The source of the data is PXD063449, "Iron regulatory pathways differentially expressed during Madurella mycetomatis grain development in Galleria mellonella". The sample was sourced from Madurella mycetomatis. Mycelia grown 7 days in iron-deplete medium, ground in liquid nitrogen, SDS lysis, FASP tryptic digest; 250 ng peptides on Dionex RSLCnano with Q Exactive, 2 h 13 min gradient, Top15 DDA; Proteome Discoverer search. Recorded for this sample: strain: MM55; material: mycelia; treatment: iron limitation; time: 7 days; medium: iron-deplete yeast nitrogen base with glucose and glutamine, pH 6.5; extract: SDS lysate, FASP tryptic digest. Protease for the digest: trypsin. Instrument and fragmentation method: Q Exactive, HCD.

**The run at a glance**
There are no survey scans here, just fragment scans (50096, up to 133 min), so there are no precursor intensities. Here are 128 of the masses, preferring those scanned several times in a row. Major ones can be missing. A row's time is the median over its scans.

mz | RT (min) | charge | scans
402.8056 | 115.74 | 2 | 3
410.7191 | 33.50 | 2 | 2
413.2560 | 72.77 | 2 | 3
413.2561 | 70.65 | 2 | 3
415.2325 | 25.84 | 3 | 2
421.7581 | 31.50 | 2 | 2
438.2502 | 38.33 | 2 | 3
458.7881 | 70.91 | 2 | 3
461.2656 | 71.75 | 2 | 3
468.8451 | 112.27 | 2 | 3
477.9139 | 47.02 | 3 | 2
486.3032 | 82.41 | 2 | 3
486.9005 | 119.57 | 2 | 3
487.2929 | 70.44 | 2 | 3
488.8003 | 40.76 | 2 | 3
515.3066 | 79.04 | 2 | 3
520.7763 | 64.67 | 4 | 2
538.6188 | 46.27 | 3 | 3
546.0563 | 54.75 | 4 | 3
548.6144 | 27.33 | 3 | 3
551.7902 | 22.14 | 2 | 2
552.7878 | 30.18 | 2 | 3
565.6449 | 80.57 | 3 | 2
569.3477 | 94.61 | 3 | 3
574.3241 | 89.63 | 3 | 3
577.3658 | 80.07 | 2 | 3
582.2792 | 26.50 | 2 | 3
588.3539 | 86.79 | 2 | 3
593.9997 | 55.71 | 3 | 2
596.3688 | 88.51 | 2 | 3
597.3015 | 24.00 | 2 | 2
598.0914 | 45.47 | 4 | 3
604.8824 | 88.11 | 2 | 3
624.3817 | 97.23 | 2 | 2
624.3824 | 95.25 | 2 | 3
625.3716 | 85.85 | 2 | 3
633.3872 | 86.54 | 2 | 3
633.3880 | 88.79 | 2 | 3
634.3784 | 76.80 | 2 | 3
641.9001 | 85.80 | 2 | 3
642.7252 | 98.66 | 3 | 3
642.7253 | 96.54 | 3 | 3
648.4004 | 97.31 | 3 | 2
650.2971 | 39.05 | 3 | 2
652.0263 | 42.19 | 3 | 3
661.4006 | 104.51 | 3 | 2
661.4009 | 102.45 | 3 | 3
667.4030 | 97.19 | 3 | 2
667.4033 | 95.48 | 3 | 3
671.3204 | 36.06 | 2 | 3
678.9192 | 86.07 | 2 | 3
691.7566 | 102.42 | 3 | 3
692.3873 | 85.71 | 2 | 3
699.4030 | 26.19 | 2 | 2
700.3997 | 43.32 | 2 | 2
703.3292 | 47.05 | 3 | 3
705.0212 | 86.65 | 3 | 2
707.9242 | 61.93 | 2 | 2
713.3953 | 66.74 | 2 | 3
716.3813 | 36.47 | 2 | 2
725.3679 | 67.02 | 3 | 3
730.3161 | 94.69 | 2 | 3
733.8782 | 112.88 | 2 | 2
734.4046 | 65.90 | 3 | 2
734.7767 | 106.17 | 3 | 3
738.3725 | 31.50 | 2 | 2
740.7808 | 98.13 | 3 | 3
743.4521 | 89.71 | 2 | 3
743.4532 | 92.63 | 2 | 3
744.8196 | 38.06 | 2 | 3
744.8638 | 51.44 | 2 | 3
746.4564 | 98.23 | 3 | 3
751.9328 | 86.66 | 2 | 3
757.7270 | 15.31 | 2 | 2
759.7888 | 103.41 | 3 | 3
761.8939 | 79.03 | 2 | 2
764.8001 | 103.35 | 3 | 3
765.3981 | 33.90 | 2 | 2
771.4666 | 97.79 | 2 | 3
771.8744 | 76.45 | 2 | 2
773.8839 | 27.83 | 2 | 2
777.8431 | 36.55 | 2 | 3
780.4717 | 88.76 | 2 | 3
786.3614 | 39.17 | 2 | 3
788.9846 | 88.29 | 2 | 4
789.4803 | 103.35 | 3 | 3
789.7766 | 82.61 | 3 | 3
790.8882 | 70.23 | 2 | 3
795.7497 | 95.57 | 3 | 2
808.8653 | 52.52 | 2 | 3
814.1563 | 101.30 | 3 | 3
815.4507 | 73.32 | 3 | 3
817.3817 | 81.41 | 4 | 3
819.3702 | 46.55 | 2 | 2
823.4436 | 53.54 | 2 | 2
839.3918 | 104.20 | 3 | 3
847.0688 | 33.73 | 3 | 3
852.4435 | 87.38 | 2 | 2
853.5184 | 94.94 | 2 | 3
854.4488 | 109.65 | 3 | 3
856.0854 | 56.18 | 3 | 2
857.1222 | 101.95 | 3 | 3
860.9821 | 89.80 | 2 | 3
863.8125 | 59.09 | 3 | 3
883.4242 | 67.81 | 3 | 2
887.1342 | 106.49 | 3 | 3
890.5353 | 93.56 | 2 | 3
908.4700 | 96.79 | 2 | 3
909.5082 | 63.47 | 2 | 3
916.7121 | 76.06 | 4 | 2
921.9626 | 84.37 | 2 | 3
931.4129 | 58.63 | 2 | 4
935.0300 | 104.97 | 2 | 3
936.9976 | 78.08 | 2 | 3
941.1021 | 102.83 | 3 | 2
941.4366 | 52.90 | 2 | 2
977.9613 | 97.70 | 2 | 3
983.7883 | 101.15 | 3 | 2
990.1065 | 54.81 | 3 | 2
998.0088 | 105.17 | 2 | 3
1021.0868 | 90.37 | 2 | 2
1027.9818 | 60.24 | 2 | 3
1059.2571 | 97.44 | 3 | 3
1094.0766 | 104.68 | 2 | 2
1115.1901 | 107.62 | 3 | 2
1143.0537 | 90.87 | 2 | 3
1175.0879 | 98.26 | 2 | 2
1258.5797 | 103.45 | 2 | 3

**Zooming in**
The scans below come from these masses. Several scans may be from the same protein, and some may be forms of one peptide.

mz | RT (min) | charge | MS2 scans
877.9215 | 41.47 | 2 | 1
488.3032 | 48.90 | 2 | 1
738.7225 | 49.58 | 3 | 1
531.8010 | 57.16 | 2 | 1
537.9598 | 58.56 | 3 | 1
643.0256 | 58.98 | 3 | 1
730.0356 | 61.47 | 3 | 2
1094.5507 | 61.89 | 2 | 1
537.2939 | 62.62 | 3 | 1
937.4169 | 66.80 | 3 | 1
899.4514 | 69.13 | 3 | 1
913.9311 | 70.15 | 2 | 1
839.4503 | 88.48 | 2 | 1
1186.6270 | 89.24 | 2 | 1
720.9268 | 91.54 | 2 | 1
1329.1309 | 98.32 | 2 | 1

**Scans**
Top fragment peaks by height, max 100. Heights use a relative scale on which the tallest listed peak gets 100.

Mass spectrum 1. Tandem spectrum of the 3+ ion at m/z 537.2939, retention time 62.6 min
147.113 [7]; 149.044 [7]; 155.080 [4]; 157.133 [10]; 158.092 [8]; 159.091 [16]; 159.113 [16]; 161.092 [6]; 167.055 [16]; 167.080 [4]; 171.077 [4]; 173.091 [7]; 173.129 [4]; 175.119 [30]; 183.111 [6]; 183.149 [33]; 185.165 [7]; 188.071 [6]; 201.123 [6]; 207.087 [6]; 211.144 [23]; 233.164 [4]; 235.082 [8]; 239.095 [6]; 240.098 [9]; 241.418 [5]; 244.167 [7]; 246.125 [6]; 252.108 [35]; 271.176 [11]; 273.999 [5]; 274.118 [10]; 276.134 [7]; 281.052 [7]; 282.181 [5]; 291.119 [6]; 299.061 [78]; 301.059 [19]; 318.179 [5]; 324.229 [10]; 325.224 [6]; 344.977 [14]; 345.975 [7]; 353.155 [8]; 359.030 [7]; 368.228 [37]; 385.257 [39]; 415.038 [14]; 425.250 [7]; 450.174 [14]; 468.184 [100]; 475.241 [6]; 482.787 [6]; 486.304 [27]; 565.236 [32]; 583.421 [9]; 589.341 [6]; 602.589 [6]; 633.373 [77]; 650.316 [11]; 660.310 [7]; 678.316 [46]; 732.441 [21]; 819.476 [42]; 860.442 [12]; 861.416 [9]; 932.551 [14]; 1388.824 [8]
Best hit: HNTDPLLSVFTPIR 0.99
Protein: Sulfite reductase [NADPH] subunit beta (MMYC01_205688, A0A175W523)
Ion assignments: {"175.12": "y1", "385.26": "y3", "486.30": "y4", "633.37": "y5", "732.44": "y6", "819.48": "y7", "932.55": "y8", "252.11": "b2", "353.16": "b3", "468.18": "b4", "565.24": "b5", "678.32": "b6", "158.09": "y1-NH3", "271.18": "y2-NH3", "368.23": "y3-NH3", "235.08": "b2-NH3", "450.17": "b4-H2O", "274.12": "b5-H2O^2+", "660.31": "b6-H2O", "861.42": "b8-NH3", "173.13": "LS-CO internal", "183.11": "LS-H2O internal", "183.15": "PL-CO internal", "201.12": "LS internal", "211.14": "PL internal", "324.23": "PLL internal"}

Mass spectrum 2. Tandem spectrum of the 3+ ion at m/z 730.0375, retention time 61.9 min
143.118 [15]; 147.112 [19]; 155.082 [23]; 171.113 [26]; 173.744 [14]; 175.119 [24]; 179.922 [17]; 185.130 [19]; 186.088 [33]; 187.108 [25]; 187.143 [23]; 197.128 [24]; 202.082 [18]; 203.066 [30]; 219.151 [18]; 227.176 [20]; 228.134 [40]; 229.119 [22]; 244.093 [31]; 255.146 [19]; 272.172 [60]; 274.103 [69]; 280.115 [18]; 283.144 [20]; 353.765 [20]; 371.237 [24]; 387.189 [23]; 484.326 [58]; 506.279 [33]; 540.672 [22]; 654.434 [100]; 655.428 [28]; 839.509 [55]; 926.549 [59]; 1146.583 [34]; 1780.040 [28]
Best hit: SDAIANAQTGDAFSNAGLIVPR 0.90
Protein: Sulfite reductase [NADPH] subunit beta (MMYC01_205688, A0A175W523)
Ion assignments: {"175.12": "y1", "272.17": "y2", "371.24": "y3", "484.33": "y4", "654.43": "y6", "839.51": "y8", "926.55": "y9", "203.07": "b2", "274.10": "b3", "387.19": "b4", "255.15": "y2-NH3", "143.12": "GL-CO internal", "171.11": "GL internal", "185.13": "AI internal", "186.09": "AN internal", "197.13": "VP internal", "202.08": "SN internal", "227.18": "LI internal", "244.09": "GDA internal"}

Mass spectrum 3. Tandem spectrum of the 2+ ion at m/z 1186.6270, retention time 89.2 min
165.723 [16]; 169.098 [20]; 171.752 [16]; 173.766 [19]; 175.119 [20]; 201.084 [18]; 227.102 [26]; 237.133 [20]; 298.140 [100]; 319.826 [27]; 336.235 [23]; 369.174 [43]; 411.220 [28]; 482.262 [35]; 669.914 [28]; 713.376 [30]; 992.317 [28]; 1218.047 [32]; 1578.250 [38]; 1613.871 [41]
Best hit: EAPRKPSDSPEKPKLETAYTK 0.45; or none of these 0.55
Protein: Sulfite reductase [NADPH] subunit beta (MMYC01_205688, A0A175W523), if the peptide is right
Ion assignments: {"411.22": "y3", "482.26": "y4", "201.08": "b2", "298.14": "b3"}

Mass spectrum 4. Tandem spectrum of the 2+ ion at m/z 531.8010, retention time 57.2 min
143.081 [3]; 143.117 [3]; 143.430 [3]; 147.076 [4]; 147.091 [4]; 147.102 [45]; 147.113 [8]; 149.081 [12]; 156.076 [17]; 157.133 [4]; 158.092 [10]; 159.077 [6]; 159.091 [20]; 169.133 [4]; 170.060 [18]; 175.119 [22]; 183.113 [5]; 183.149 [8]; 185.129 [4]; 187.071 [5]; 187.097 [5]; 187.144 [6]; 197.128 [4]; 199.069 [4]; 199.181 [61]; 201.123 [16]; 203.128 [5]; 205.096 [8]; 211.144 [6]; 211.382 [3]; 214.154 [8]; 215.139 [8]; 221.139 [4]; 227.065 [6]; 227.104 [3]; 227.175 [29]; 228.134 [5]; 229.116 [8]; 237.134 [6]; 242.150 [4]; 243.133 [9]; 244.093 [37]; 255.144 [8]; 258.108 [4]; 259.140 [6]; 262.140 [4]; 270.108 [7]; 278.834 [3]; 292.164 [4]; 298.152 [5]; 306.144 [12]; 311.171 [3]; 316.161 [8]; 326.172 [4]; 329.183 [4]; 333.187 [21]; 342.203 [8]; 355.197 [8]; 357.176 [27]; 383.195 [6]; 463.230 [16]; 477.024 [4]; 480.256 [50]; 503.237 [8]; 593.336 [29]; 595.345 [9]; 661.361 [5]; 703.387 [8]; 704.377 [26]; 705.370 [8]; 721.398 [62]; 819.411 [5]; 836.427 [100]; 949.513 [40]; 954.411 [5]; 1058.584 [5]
Best hit: ILDQLFGTR 0.99
Protein: Sulfite reductase [NADPH] subunit beta (MMYC01_205688, A0A175W523)
Ion assignments: {"175.12": "y1", "333.19": "y3", "480.26": "y4", "593.34": "y5", "721.40": "y6", "836.43": "y7", "949.51": "y8", "227.18": "b2", "342.20": "b3", "158.09": "y1-NH3", "259.14": "y2-NH3", "316.16": "y3-NH3", "463.23": "y4-NH3", "703.39": "y6-H2O", "704.38": "y6-NH3", "199.18": "a2", "159.08": "GT internal", "201.12": "LD-CO internal", "205.10": "FG internal", "214.15": "QL-CO internal", "229.12": "LD internal", "242.15": "QL internal", "244.09": "DQ internal", "306.14": "FGT internal", "357.18": "LDQ internal"}

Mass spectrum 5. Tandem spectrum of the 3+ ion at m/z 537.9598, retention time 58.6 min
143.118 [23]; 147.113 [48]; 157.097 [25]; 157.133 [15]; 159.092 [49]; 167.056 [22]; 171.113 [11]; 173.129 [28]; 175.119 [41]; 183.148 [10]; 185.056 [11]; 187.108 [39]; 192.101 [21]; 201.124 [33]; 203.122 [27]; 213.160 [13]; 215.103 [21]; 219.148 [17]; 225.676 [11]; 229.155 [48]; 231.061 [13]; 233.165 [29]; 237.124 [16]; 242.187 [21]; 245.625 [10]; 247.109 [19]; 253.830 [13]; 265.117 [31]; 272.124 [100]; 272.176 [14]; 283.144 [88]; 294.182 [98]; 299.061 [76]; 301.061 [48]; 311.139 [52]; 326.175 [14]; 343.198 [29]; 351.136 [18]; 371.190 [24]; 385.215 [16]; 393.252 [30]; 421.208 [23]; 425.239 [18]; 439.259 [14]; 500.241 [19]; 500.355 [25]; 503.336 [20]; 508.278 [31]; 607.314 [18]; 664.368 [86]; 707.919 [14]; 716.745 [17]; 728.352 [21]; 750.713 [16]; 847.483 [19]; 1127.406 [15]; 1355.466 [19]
Best hit: LKYTVDDLGVDVFK 0.90
Protein: Sulfite reductase [NADPH] subunit beta (MMYC01_205688, A0A175W523)
Ion assignments: {"147.11": "y1", "294.18": "y2", "393.25": "y3", "508.28": "y4", "664.37": "y6", "242.19": "b2"}

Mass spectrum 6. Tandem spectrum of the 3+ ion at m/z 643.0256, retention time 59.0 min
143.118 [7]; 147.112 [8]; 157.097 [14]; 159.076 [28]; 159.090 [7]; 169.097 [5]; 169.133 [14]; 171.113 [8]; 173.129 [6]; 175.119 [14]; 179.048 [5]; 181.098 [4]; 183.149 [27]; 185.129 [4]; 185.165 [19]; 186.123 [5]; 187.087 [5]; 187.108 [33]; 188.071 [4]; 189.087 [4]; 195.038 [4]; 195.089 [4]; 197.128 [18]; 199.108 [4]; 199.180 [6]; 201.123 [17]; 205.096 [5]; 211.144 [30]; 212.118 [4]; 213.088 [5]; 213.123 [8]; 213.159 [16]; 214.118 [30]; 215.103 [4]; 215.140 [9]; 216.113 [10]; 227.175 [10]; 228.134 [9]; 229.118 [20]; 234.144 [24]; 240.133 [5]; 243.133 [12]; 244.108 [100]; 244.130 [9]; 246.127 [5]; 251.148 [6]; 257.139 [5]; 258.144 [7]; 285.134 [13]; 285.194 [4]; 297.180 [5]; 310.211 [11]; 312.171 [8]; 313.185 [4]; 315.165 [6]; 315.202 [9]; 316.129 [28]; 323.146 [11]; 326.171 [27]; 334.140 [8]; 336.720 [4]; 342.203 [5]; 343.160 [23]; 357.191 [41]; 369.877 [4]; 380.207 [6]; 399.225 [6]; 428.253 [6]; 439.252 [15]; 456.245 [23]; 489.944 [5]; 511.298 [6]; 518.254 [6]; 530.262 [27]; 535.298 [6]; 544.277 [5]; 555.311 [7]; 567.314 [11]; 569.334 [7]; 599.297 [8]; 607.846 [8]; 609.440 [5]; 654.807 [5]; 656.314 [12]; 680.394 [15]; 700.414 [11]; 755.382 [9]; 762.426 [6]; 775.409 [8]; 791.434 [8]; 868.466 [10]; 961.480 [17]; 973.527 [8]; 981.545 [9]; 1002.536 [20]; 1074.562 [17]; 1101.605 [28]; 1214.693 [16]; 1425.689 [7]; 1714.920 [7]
Best hit: SAVGGVEIIVGHQLGYISK 0.99
Protein: Sulfite reductase [NADPH] subunit beta (MMYC01_205688, A0A175W523)
Ion assignments: {"147.11": "y1", "234.14": "y2", "567.31": "y5", "680.39": "y6", "1002.54": "y9", "1101.61": "y10", "1214.69": "y11", "607.85": "y11^2+", "159.08": "b2", "258.14": "b3", "315.17": "b4", "791.43": "y7-NH3", "240.13": "b3-H2O"}

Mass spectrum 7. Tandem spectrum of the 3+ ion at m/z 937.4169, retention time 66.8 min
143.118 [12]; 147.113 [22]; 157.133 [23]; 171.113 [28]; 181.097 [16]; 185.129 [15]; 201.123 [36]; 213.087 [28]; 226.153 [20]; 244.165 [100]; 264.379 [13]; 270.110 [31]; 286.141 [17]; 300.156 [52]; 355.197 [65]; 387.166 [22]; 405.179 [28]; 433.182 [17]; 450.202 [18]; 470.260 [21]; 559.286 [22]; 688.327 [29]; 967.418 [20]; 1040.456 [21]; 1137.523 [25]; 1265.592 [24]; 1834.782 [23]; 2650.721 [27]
Best hit: LADIGLGDDQDPDGYQTGYQEWEPK 0.90
Protein: Sulfite reductase [NADPH] subunit beta (MMYC01_205688, A0A175W523)
Ion assignments: {"147.11": "y1", "244.17": "y2", "559.29": "y4", "688.33": "y5", "1137.52": "y9", "1265.59": "y10", "185.13": "b2", "300.16": "b3", "470.26": "b5", "226.15": "y2-H2O", "355.20": "y3-H2O", "157.13": "a2", "143.12": "IG-CO internal", "171.11": "IG internal", "213.09": "DP internal", "270.11": "PDG internal", "286.14": "DIG internal"}

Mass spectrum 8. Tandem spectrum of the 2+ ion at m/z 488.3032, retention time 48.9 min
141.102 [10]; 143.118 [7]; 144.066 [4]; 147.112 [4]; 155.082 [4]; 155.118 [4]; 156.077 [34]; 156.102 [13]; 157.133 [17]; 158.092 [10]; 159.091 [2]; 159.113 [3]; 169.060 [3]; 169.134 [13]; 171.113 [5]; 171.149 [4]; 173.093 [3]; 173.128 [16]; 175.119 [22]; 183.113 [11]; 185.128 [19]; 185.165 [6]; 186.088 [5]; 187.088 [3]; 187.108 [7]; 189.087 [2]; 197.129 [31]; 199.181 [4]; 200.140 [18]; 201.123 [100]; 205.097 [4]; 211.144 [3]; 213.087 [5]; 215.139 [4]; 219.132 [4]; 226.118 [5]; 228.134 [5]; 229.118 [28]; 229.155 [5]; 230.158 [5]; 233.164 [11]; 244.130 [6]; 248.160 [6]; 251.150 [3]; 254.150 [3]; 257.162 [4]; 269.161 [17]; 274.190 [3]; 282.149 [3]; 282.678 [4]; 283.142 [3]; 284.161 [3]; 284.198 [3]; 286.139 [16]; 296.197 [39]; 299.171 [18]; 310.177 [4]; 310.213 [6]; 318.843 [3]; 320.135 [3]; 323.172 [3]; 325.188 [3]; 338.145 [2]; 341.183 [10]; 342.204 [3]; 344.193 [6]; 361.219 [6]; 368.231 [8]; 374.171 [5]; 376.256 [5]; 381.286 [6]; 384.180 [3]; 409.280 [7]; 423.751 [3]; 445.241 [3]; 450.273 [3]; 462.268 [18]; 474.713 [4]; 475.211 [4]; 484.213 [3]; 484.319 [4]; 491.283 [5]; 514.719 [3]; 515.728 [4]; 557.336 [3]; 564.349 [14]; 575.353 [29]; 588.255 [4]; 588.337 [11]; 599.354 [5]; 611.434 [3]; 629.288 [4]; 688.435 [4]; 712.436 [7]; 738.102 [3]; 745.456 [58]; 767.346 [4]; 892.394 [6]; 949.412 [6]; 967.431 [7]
Best hit: LANLPVVIH 0.75; or none of these 0.25
Protein: Sulfite reductase [NADPH] subunit beta (MMYC01_205688, A0A175W523), if the peptide is right
Ion assignments: {"156.08": "y1", "269.16": "y2", "368.23": "y3", "564.35": "y5", "282.68": "y5^2+", "185.13": "b2", "299.17": "b3", "251.15": "y2-H2O", "157.13": "a2"}

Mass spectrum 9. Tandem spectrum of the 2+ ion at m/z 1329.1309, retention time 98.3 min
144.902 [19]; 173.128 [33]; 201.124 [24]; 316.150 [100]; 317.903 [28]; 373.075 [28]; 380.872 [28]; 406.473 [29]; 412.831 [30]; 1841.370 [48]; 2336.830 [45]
Best hit: unknown

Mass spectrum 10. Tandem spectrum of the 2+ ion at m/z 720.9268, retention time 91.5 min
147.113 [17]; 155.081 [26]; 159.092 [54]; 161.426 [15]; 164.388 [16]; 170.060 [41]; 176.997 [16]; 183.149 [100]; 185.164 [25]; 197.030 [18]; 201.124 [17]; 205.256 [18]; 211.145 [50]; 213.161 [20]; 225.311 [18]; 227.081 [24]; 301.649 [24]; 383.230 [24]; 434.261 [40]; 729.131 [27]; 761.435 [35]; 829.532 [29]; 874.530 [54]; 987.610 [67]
Best hit: WGPILIDVLTSVK 0.90
Protein: Sulfite reductase [NADPH] subunit beta (MMYC01_205688, A0A175W523)
Ion assignments: {"147.11": "y1", "434.26": "y4", "761.44": "y7", "874.53": "y8", "987.61": "y9", "159.09": "immonium W"}

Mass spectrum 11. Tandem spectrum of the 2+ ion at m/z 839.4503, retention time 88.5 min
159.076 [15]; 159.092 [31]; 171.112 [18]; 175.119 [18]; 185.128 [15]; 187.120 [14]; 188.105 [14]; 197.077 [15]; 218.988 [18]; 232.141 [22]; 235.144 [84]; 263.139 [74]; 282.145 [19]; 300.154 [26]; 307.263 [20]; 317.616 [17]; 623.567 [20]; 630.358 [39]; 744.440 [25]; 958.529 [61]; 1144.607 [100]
Best hit: YVASIWSQLGELVGR 0.90
Protein: Sulfite reductase [NADPH] subunit beta (MMYC01_205688, A0A175W523)
Ion assignments: {"175.12": "y1", "232.14": "y2", "630.36": "y6", "958.53": "y9", "1144.61": "y10", "263.14": "b2", "235.14": "a2", "159.08": "AS internal", "171.11": "VA internal", "282.15": "LGE-H2O internal", "300.15": "LGE internal", "159.09": "immonium W"}

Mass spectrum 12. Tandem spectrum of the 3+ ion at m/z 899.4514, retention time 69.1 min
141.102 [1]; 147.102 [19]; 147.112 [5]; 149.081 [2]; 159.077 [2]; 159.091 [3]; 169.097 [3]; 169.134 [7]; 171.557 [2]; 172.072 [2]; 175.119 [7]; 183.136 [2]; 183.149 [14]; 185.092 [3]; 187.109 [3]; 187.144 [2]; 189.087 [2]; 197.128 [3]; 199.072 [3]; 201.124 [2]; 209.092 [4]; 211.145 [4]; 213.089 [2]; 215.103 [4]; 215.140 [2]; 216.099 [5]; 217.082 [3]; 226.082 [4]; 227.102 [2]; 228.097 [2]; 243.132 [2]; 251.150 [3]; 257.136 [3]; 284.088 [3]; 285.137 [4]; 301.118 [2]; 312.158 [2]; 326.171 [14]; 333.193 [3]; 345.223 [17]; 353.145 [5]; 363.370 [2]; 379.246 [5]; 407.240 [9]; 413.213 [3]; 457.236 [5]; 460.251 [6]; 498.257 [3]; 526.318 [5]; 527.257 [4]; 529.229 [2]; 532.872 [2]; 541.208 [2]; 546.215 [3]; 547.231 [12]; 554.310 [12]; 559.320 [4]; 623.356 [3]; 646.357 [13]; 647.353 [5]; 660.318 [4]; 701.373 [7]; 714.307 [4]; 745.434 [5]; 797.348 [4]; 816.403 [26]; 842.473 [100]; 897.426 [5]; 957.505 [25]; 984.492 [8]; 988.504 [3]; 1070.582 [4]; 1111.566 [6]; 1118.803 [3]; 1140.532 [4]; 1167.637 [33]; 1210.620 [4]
Best hit: GVIHFFDPASSAGNEPIDPVSVDVAR 0.99
Protein: Sulfite reductase [NADPH] subunit beta (MMYC01_205688, A0A175W523)
Ion assignments: {"175.12": "y1", "345.22": "y3", "460.25": "y4", "559.32": "y5", "646.36": "y6", "842.47": "y8", "957.51": "y9", "1070.58": "y10", "1167.64": "y11", "407.24": "b4", "554.31": "b5", "701.37": "b6", "816.40": "b7", "457.24": "b8^2+", "984.49": "b9", "527.26": "b10-H2O^2+", "1140.53": "b11-H2O", "379.25": "a4", "526.32": "a5", "141.10": "PA-CO internal", "159.08": "AS internal", "169.10": "PA internal", "169.13": "PV-CO internal", "172.07": "GN internal", "183.15": "PI-CO internal", "185.09": "DP-CO internal", "187.11": "VS internal", "197.13": "PV internal", "209.09": "EP-H2O internal", "211.15": "PI internal", "213.09": "DP internal", "215.10": "VD internal", "216.10": "SAG internal", "227.10": "EP internal", "251.15": "IH internal", "285.14": "HF internal", "312.16": "DPV internal", "326.17": "PID internal", "498.26": "PVSVD internal", "547.23": "HFFD internal"}

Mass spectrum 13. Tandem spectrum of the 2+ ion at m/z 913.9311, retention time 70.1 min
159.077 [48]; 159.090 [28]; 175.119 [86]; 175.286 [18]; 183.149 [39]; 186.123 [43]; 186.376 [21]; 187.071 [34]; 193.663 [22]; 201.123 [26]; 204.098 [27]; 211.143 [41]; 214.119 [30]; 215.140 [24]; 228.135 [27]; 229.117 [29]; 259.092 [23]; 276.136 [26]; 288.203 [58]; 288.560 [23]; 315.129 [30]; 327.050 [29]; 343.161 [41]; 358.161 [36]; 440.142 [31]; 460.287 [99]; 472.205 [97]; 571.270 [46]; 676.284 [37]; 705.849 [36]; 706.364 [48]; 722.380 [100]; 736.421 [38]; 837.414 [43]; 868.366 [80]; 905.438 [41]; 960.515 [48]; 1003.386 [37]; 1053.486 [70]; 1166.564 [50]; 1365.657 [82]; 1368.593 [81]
Best hit: DAQFGAALSEDFGTEIR 0.99
Protein: Sulfite reductase [NADPH] subunit beta (MMYC01_205688, A0A175W523)
Ion assignments: {"175.12": "y1", "288.20": "y2", "722.38": "y6", "837.41": "y7", "1053.49": "y9", "1166.56": "y10", "1365.66": "y13", "187.07": "b2", "315.13": "b3", "159.08": "a2", "276.14": "FGA internal"}

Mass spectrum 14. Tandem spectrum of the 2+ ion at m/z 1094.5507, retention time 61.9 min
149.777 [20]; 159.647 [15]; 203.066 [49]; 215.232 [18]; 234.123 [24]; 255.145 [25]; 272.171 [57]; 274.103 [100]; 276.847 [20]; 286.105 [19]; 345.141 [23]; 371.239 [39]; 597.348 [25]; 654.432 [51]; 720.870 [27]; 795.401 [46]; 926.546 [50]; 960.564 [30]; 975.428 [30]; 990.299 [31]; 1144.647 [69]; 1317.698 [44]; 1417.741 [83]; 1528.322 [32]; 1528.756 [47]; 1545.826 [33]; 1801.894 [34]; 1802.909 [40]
The same neutral mass as scan 2, in a different charge state and at about the same time. Recurring here: that scan's b2, b3, y2, y3, y6 and y9.
Best hit: SDAIANAQTGDAFSNAGLIVPR 0.90
Protein: Sulfite reductase [NADPH] subunit beta (MMYC01_205688, A0A175W523)
Ion assignments: {"272.17": "y2", "371.24": "y3", "654.43": "y6", "926.55": "y9", "1144.65": "y11", "1417.74": "y14", "1545.83": "y15", "1801.89": "y18", "203.07": "b2", "274.10": "b3", "255.15": "y2-NH3", "1528.76": "y15-NH3", "345.14": "TGDA internal", "1802.91": "y18 M+1"}

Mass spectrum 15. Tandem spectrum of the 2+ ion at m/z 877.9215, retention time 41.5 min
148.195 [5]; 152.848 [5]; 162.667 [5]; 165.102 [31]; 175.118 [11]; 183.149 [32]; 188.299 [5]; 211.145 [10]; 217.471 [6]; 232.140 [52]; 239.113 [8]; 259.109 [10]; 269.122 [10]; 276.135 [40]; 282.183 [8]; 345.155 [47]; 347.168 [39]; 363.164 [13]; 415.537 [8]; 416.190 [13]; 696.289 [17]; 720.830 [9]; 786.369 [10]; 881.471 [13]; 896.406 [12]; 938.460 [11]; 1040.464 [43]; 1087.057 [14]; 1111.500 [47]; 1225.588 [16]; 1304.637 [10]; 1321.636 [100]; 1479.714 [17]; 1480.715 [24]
Best hit: FQSAPIAGSSIYADDGR 0.99
Protein: Sulfite reductase [NADPH] subunit beta (MMYC01_205688, A0A175W523)
Ion assignments: {"175.12": "y1", "232.14": "y2", "347.17": "y3", "696.29": "y6", "896.41": "y8", "1040.46": "y10", "1111.50": "y11", "1321.64": "y13", "1479.71": "y15", "276.14": "b2", "363.16": "b3", "1304.64": "y13-NH3", "259.11": "b2-NH3", "345.16": "b3-H2O", "416.19": "b4-H2O", "183.15": "PI-CO internal", "211.15": "PI internal", "282.18": "API internal", "1480.72": "y15 M+1"}

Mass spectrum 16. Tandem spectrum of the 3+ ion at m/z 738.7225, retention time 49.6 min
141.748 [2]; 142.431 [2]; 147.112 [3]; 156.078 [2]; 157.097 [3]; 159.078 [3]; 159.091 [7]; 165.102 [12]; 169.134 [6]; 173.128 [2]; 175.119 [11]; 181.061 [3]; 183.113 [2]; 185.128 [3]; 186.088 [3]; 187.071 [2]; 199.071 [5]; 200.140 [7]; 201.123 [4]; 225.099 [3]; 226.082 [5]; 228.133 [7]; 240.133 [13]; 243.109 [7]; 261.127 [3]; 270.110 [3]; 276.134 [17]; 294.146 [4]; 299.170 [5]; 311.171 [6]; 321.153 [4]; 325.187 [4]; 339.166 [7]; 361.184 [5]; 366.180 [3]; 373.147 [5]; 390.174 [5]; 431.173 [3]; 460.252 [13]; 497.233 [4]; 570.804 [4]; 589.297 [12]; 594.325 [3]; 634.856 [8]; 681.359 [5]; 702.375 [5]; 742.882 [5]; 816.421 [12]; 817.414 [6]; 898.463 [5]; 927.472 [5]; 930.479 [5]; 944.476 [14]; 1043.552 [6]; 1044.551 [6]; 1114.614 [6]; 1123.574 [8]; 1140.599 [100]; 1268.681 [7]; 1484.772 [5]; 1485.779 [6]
Best hit: GVFQNLASEKPVQNLEVGER 0.99
Protein: Sulfite reductase [NADPH] subunit beta (MMYC01_205688, A0A175W523)
Ion assignments: {"175.12": "y1", "361.18": "y3", "460.25": "y4", "589.30": "y5", "702.38": "y6", "816.42": "y7", "944.48": "y8", "1043.55": "y9", "1140.60": "y10", "570.80": "y10^2+", "1268.68": "y11", "634.86": "y11^2+", "1484.77": "y13", "742.88": "y13^2+", "157.10": "b2", "817.41": "b8", "1123.57": "y10-NH3", "159.08": "AS internal", "185.13": "LA internal", "187.07": "GE internal", "200.14": "NL-CO internal", "228.13": "NL internal", "243.11": "QN internal", "276.13": "FQ internal", "299.17": "NLA internal", "325.19": "PVQ internal", "390.17": "FQN internal", "681.36": "PVQNLE internal", "1044.55": "y9 M+1", "1485.78": "y13 M+1"}

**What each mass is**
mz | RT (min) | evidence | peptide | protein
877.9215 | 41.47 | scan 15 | FQSAPIAGSSIYADDGR | Sulfite reductase [NADPH] subunit beta (A0A175W523)
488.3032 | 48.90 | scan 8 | LANLPVVIH (uncertain) | Sulfite reductase [NADPH] subunit beta (A0A175W523), if the peptide is right
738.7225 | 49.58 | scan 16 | GVFQNLASEKPVQNLEVGER | Sulfite reductase [NADPH] subunit beta (A0A175W523)
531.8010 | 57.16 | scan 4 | ILDQLFGTR | Sulfite reductase [NADPH] subunit beta (A0A175W523)
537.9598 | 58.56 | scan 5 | LKYTVDDLGVDVFK | Sulfite reductase [NADPH] subunit beta (A0A175W523)
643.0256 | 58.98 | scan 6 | SAVGGVEIIVGHQLGYISK | Sulfite reductase [NADPH] subunit beta (A0A175W523)
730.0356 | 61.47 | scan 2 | SDAIANAQTGDAFSNAGLIVPR | Sulfite reductase [NADPH] subunit beta (A0A175W523)
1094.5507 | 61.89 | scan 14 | SDAIANAQTGDAFSNAGLIVPR | Sulfite reductase [NADPH] subunit beta (A0A175W523)
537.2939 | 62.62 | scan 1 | HNTDPLLSVFTPIR | Sulfite reductase [NADPH] subunit beta (A0A175W523)
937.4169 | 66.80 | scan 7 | LADIGLGDDQDPDGYQTGYQEWEPK | Sulfite reductase [NADPH] subunit beta (A0A175W523)
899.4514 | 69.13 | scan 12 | GVIHFFDPASSAGNEPIDPVSVDVAR | Sulfite reductase [NADPH] subunit beta (A0A175W523)
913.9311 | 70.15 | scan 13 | DAQFGAALSEDFGTEIR | Sulfite reductase [NADPH] subunit beta (A0A175W523)
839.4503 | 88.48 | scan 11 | YVASIWSQLGELVGR | Sulfite reductase [NADPH] subunit beta (A0A175W523)
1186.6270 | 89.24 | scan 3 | EAPRKPSDSPEKPKLETAYTK (only a guess) | Sulfite reductase [NADPH] subunit beta (A0A175W523), if the peptide is right
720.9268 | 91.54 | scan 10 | WGPILIDVLTSVK | Sulfite reductase [NADPH] subunit beta (A0A175W523)
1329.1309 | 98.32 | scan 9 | no label | -

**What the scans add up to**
- Scans 1, 2, 4, 5, 6, 7, 10, 11, 12, 13, 14, 15 and 16: 12 peptides of Sulfite reductase [NADPH] subunit beta (MMYC01_205688, A0A175W523). These scans cover residues 68-81, 163-188, 199-215, 289-303, 331-352, 386-417, 426-445, 467-475, 749-765, 911-935 and 1254-1267 of its 1527 residues. Scans 3 and 8 may belong here too.